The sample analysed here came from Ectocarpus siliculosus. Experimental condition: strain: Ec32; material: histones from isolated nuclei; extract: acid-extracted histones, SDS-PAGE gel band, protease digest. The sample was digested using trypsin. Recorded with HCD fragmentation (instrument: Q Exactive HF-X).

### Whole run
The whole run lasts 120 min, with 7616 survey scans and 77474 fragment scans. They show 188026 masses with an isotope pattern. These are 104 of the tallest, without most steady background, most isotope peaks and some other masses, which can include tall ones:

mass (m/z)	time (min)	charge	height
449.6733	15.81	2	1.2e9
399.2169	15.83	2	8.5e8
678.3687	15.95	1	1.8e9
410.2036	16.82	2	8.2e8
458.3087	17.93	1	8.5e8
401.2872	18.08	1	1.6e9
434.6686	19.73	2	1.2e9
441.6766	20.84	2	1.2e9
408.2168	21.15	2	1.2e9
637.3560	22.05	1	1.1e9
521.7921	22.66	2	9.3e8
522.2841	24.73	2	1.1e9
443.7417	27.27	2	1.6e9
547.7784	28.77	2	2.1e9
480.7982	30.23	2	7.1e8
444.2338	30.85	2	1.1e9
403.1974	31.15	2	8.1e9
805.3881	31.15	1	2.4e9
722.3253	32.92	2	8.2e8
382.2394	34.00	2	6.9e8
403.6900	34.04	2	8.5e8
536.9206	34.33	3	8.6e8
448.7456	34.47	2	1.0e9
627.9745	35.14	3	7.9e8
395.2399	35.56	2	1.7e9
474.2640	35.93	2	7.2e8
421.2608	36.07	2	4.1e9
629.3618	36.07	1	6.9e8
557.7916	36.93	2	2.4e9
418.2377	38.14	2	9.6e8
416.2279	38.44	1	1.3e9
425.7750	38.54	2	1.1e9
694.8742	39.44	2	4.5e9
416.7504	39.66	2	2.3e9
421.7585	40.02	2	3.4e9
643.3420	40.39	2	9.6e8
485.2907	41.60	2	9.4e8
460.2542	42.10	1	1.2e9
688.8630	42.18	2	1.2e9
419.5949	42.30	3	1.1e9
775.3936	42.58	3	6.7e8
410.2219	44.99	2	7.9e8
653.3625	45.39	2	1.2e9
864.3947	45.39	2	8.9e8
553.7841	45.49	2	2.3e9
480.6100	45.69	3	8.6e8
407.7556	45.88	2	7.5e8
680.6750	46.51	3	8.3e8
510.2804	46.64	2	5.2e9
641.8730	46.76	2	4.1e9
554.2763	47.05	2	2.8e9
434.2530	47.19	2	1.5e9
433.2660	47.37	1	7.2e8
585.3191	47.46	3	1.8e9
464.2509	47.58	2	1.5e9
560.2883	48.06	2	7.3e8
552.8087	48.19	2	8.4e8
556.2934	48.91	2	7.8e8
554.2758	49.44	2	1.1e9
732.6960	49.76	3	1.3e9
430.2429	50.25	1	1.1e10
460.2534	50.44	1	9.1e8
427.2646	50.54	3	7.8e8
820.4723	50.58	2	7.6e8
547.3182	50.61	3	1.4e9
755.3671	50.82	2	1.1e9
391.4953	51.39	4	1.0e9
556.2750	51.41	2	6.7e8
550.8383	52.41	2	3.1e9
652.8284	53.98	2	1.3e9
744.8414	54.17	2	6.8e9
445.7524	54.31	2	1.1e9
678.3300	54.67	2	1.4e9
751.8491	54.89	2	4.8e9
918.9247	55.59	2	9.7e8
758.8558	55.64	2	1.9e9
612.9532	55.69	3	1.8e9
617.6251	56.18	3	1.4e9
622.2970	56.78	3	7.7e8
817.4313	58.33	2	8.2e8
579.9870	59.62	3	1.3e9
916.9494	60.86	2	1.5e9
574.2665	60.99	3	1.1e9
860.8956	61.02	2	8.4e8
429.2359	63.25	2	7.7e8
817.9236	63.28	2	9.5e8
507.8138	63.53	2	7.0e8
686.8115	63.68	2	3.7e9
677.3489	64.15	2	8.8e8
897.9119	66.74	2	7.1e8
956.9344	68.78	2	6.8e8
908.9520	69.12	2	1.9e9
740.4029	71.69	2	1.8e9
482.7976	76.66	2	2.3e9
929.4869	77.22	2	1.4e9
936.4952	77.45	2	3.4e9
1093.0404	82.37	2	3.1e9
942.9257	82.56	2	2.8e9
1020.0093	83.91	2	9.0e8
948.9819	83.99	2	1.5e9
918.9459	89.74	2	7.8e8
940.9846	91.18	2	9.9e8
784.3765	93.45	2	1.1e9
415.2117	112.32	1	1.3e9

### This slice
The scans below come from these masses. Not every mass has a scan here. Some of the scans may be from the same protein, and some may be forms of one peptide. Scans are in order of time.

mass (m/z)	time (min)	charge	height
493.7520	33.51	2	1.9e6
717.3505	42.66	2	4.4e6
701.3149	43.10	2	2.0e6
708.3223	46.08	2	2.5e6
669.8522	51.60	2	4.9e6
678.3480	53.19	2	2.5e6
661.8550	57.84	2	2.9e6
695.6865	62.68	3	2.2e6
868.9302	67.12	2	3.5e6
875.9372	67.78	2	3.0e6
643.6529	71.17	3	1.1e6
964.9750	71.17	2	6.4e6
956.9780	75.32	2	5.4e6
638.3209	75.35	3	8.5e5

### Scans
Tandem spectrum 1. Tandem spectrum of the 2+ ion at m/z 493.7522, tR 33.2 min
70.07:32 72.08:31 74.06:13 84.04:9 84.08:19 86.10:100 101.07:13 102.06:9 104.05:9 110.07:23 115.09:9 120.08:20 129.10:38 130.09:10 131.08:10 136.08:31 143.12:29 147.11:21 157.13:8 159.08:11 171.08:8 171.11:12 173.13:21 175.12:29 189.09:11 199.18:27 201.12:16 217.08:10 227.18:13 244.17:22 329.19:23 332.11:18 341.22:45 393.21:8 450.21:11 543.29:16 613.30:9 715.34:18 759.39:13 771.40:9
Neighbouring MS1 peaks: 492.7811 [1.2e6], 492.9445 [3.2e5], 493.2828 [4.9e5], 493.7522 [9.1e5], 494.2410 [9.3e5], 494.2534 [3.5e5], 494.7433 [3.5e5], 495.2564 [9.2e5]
Marked peaks:
P immonium 70.07
V immonium 72.08
K-NH3 immonium 84.08
L/I immonium 86.10
y1-H2O 129.10
y1-NH3 130.09
a2 131.08
y1 147.11
b2 159.08
y2 244.17
y3 341.22
y6 715.34
Peptide call: ASIC[Carbamidomethyl]DVPPK (confident)

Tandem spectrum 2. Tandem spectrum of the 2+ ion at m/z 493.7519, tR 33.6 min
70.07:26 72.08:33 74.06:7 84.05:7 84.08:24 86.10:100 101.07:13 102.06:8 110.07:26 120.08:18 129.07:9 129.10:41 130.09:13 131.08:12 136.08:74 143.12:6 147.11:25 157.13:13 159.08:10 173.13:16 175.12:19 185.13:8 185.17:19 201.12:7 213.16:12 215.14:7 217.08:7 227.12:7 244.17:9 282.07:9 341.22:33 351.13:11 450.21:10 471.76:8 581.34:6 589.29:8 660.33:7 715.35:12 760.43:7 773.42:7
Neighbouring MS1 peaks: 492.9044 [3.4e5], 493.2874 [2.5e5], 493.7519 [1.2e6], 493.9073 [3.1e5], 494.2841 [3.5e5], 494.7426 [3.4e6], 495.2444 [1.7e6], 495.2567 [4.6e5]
The same precursor as scan 1 and at about the same time. Shared peaks include that scan's b2, y1, y2, y3 and y6.
Marked peaks:
P immonium 70.07
V immonium 72.08
K-NH3 immonium 84.08
L/I immonium 86.10
y1-H2O 129.10
y1-NH3 130.09
a2 131.08
y1 147.11
b2 159.08
y2 244.17
y3 341.22
y6 715.35
Peptide call: ASIC[Carbamidomethyl]DVPPK (confident)

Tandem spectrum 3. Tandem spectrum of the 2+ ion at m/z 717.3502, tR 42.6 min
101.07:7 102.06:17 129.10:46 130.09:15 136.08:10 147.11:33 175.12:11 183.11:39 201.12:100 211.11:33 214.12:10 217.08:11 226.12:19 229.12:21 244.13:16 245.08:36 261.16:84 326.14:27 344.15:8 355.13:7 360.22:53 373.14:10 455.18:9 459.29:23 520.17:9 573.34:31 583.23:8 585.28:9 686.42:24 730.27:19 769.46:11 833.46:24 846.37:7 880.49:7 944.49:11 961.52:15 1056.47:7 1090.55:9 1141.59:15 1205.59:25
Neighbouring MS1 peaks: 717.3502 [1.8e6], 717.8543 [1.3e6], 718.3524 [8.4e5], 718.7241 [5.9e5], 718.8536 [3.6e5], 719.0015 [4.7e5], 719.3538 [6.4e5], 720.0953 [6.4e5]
Marked peaks:
Q immonium 101.07
a1 102.06
y1-H2O 129.10
y1-NH3 130.09
y1 147.11
a2 201.12
b2-H2O 211.11
internal-NV 214.12
internal-DE-CO 217.08
b2 229.12
y2-NH3 244.13
internal-DE 245.08
y2 261.16
b3-H2O 326.14
b3 344.15
internal-DEQ-H2O 355.13
y3 360.22
internal-DEQ 373.14
b4-H2O 455.18
y4 459.29
internal-DEQM[Oxidation] 520.17
y5 573.34
b5-H2O 583.23
y6 686.42
b6-H2O 730.27
y7-CH4SO 769.46
y7 833.46
y8-NH3 944.49
y8 961.52
b9-H2O 1056.47
y10-CH4SO 1141.59
y10 1205.59
Peptide call: EVDEQM[Oxidation]LNVVNK (confident)

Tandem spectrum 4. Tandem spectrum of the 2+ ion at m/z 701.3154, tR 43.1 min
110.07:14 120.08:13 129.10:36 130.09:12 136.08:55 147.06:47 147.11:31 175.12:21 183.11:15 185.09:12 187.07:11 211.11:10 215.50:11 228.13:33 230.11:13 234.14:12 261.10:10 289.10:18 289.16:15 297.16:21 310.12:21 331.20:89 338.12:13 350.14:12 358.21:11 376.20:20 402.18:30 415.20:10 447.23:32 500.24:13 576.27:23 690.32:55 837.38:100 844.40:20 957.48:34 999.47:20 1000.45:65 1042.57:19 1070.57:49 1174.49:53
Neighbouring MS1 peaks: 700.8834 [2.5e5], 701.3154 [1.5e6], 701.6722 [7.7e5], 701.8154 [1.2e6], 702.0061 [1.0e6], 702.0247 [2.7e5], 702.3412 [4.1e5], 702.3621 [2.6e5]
Marked peaks:
F immonium 120.08
Y immonium 136.08
y1 175.12
b2-NH3 211.11
b2 228.13
internal-NC[Propionamide]-CO 261.10
internal-NC[Propionamide] 289.10
y3 289.16
internal-C[Propionamide]Y-CO 310.12
internal-C[Propionamide]Y 338.12
y4 376.20
b3 402.18
y5 447.23
y6 576.27
y7 690.32
y8 837.38
y9 1000.45
y10 1174.49
Peptide call: INC[Propionamide]YFNEASGGR (probable)

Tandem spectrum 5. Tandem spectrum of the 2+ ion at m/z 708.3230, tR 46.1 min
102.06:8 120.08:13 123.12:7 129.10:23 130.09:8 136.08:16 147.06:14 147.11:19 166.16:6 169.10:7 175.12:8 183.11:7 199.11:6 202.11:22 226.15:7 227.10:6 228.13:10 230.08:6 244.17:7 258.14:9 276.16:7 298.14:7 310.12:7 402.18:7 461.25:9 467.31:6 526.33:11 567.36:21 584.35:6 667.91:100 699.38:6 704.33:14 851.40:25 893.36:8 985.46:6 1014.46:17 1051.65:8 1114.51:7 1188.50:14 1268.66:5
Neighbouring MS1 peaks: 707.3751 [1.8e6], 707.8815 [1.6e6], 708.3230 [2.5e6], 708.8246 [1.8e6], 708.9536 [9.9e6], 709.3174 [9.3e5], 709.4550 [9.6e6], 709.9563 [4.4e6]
Marked peaks:
E immonium 102.06
F immonium 120.08
Y immonium 136.08
y1 175.12
b2 228.13
b3 402.18
y5 461.25
y7 704.33
y8 851.40
y9 1014.46
y10 1188.50
Peptide call: INC[Propionamide]YFNEATGGR (probable)

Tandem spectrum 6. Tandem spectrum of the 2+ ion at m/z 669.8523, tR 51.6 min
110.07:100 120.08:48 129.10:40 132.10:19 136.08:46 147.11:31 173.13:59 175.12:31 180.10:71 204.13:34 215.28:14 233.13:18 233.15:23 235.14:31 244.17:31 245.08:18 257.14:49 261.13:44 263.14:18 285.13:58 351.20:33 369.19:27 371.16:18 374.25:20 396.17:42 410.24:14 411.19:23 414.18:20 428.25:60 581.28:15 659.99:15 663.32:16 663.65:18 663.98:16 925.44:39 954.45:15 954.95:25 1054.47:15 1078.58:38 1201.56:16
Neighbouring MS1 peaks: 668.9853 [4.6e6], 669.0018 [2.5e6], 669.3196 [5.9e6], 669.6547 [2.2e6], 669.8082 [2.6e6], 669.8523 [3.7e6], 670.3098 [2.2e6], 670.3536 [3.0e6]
Marked peaks:
y1-H2O 129.10
Y immonium 136.08
y1 147.11
y2 244.17
b2 261.13
y4-H2O 410.24
y4 428.25
y10 1078.58
Peptide call: IM[Oxidation]STYSVIPSPK (probable)
Likely co-fragmented peptide: HFEPTNFDFGK/2 at m/z 669.81, with y2 204.13, b2 285.13, y3 351.20, b3 414.18, y8 925.44, y10 1201.56

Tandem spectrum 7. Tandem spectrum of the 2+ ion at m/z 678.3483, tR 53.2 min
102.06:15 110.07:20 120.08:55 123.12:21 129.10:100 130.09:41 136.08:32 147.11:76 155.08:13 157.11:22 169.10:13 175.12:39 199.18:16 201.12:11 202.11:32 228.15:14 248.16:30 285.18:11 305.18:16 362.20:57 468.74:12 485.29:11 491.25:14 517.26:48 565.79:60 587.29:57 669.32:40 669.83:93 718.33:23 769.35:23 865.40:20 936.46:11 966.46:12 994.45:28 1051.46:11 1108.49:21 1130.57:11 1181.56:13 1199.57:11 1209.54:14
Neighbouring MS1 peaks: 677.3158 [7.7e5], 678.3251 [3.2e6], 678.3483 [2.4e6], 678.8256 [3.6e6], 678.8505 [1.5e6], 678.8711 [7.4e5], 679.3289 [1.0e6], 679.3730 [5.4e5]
Marked peaks:
E immonium 102.06
F immonium 120.08
y1-H2O 157.11
y1 175.12
p-NH3++ 669.83
b10 1181.56
y10 1199.57
Peptide call: RVAEQFTAMFR (unlikely)
Likely co-fragmented peptide: RAPFDMFEGGTK/2 at m/z 678.33, with y1 147.11, b2 228.15, y2 248.16, y3 305.18, y4 362.20, y5 491.25, b5 587.29, b6 718.33, y7 769.35, b7 865.40, b8 994.45, b9 1051.46, b10 1108.49, b11 1209.54

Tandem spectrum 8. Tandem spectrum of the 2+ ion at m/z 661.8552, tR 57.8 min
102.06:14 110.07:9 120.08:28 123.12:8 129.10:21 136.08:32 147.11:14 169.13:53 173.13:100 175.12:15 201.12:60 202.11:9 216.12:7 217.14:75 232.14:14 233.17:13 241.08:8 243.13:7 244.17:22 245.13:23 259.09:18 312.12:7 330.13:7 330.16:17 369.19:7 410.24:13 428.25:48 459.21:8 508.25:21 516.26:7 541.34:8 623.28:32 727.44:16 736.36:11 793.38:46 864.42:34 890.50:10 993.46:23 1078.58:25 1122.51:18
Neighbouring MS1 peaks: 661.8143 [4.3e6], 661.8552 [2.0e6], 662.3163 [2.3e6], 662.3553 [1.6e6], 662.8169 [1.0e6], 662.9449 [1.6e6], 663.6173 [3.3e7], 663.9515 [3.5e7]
Compared with scan 6, the neutral mass is about 15.99 Da lighter. Shared peaks include scan 6's y1, y2, y4 and y10. Moved by the same mass: scan 6's b2 to 245.13.
Marked peaks:
y1-H2O 129.10
Y immonium 136.08
y1 147.11
a2 217.14
y2 244.17
b2 245.13
y4-H2O 410.24
y4 428.25
y5 541.34
y7 727.44
y8 890.50
y10 1078.58
Peptide call: IMSTYSVIPSPK (confident)
Likely co-fragmented peptide: SLEEAGIDFEGR/2 at m/z 661.82, with y1 175.12, b2 201.12, y2 232.14, b3 330.16, b4 459.21, y4 508.25, y5 623.28, y6 736.36, y7 793.38, y8 864.42, y9 993.46, y10 1122.51

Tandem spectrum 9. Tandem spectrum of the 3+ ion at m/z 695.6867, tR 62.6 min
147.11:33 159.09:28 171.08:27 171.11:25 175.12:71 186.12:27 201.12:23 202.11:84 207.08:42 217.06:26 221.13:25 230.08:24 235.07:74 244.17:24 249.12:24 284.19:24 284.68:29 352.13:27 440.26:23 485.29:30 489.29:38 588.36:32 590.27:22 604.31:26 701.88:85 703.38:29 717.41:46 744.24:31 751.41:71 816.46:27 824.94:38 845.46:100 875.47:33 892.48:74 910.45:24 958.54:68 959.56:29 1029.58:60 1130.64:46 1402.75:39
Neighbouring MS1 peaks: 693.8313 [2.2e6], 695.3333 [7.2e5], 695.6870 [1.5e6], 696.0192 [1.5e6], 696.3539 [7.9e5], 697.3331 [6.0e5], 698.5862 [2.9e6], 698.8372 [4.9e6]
Marked peaks:
W immonium 159.09
b2-CH4SO 171.08
y1 175.12
a2 207.08
b2-H2O 217.06
internal-TF-CO 221.13
b2 235.07
internal-TF 249.12
y3 489.29
y4 588.36
y12++ 701.88
y5 717.41
y13++ 751.41
y14++ 824.94
y6 845.46
y15++ 875.47
y7 958.54
y8 1029.58
y9 1130.64
y12 1402.75
Peptide call: M[Oxidation]STTFVGNTTAIQEVWKR (confident)

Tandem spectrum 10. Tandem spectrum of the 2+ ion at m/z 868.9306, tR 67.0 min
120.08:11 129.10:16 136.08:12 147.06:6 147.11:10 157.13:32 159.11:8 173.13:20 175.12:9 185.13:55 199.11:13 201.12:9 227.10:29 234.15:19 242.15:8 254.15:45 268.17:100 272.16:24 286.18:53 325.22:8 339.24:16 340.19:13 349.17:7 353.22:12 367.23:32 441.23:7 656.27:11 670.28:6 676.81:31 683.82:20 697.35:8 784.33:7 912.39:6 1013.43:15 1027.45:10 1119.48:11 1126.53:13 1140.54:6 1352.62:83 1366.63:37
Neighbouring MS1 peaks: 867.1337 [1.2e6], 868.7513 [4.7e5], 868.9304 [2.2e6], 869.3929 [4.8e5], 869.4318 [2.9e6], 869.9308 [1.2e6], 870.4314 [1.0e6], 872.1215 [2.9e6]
Marked peaks:
F immonium 120.08
y1-H2O 129.10
y1 147.11
a2 157.13
internal-TV-CO 173.13
b2 185.13
internal-PE-CO 199.11
internal-TV 201.12
internal-PE 227.10
y2 234.15
b3-H2O 268.17
b3 286.18
internal-PEL 340.19
y3 349.17
b4-H2O 367.23
y5 656.27
y11++ 676.81
internal-PELTQQ 697.35
y6 784.33
y7 912.39
y8 1013.43
y9 1126.53
y11 1352.62
Peptide call: ALTVPELTQQC[Carbamidomethyl]FDSK (confident)

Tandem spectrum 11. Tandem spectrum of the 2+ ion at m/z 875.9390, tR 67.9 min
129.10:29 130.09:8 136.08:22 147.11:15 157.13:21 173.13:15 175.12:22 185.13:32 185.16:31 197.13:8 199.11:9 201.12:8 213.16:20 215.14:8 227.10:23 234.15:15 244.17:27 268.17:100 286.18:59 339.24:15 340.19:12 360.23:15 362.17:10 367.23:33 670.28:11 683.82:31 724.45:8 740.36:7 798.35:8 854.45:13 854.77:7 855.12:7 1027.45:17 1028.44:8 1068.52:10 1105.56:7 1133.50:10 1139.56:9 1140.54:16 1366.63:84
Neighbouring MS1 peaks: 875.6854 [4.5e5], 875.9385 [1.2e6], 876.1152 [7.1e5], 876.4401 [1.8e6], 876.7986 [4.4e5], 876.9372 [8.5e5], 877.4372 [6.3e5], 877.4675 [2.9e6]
Relative to scan 10, this peptide measures about 14.02 Da heavier. The peaks in common include scan 10's b2, b3, y1 and y2. Shifted by that mass: scan 10's y5 to 670.28, y6 to 798.35, y8 to 1027.45, y9 to 1140.54, y11 to 1366.63.
Marked peaks:
y1-H2O 129.10
y1-NH3 130.09
y1 147.11
a2 157.13
internal-TV-CO 173.13
b2 185.13
internal-VP 197.13
internal-PE-CO 199.11
internal-TV 201.12
internal-LT 215.14
internal-PE 227.10
y2 234.15
b3-H2O 268.17
b3 286.18
internal-PEL 340.19
b4-H2O 367.23
y5 670.28
y11++ 683.82
y6 798.35
y8 1027.45
y9 1140.54
y11 1366.63
Peptide call: ALTVPELTQQC[Propionamide]FDSK (likely)

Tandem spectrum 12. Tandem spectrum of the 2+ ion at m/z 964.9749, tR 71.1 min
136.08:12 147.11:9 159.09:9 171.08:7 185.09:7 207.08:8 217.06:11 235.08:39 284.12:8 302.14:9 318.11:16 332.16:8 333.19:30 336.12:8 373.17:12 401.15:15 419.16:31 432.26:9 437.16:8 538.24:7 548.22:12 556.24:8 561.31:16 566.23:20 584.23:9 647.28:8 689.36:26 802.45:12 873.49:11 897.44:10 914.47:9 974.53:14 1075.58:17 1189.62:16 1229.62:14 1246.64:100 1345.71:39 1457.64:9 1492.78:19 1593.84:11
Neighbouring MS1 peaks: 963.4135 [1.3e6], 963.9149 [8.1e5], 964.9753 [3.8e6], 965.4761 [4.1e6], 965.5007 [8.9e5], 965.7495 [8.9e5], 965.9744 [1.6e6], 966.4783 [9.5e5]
Against scan 9, the neutral mass is about 156.10 Da lighter. Shared peaks include that scan's b2. Moved by the same mass: scan 9's y3 to 333.19 (y2 here), y4 to 432.26 (y3 here), y5 to 561.31 (y4 here), y6 to 689.36 (y5 here), y7 to 802.45 (y6 here).
Marked peaks:
y1 147.11
W immonium 159.09
b2-CH4SO 171.08
a2 207.08
b2-H2O 217.06
b2 235.08
b3-H2O 318.11
y2 333.19
b3 336.12
b4-CH4SO 373.17
b4-H2O 419.16
y3 432.26
a5 556.24
y4 561.31
b5-H2O 566.23
b5 584.23
y5 689.36
y6 802.45
y7 873.49
y8 974.53
y9 1075.58
y10 1189.62
y11-NH3 1229.62
y11 1246.64
y12 1345.71
y13 1492.78
y14 1593.84
Peptide call: M[Oxidation]STTFVGNTTAIQEVWK (confident)

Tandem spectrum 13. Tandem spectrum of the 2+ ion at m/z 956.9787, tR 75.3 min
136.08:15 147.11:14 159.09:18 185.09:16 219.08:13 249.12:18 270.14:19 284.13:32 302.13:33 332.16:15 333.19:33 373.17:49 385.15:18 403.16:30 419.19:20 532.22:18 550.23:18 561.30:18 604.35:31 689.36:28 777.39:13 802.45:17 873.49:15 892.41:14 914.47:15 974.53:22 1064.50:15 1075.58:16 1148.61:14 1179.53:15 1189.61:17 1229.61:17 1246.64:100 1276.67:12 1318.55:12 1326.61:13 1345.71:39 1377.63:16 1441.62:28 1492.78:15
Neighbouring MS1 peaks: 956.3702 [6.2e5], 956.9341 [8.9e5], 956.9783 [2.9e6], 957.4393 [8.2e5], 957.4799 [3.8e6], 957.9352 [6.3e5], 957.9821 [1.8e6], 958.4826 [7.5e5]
Relative to scan 12, the neutral mass is about 15.99 Da lighter. The peaks in common include scan 12's y6, y7, y8, y9, y10, y11, y12 and y13. Shifted by that mass: that scan's b2 to 219.08.
Marked peaks:
y1 147.11
W immonium 159.09
b2 219.08
internal-TF 249.12
y2 333.19
b4-H2O 403.16
b5-H2O 550.23
y4 561.30
y5 689.36
y6 802.45
y7 873.49
y8 974.53
y9 1075.58
y10 1189.61
y11-NH3 1229.61
y11 1246.64
y12 1345.71
y13 1492.78
Peptide call: MSTTFVGNTTAIQEVWK (confident)
Likely co-fragmented peptide: DSVAVDFDTADSTM[Oxidation]GPLR/2 at m/z 956.93, with b3 302.13, b4 373.17, y7 777.39, y8 892.41, y10 1064.50, y11 1179.53, y12 1326.61, y13 1441.62

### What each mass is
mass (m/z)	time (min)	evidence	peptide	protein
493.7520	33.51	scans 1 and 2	ASIC[Carbamidomethyl]DVPPK	TUB
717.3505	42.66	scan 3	EVDEQM[Oxidation]LNVVNK	TUB
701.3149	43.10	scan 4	INC[Propionamide]YFNEASGGR	a variant or close relative of TUB
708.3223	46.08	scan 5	INC[Propionamide]YFNEATGGR	TUB
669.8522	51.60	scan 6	IM[Oxidation]STYSVIPSPK	TUB
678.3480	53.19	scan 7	RVAEQFTAMFR (only a guess)	TUB, if the peptide is right
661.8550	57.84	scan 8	IMSTYSVIPSPK	TUB
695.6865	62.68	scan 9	M[Oxidation]STTFVGNTTAIQEVWKR	TUB
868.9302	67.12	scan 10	ALTVPELTQQC[Carbamidomethyl]FDSK	TUB
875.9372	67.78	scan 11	ALTVPELTQQC[Propionamide]FDSK (uncertain)	TUB, if the peptide is right
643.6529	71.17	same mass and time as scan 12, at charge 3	M[Oxidation]STTFVGNTTAIQEVWK	TUB
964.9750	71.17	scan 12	M[Oxidation]STTFVGNTTAIQEVWK	TUB
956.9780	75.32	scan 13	MSTTFVGNTTAIQEVWK	TUB
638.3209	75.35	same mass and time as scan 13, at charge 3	MSTTFVGNTTAIQEVWK	TUB

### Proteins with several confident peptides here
- Scans 1, 2, 3, 4, 5, 6, 8, 9, 10, 12 and 13: 8 peptides of Tubulin beta chain (TUB, D8LIS3) or of its close relatives. Scans 7 and 11 may belong here too.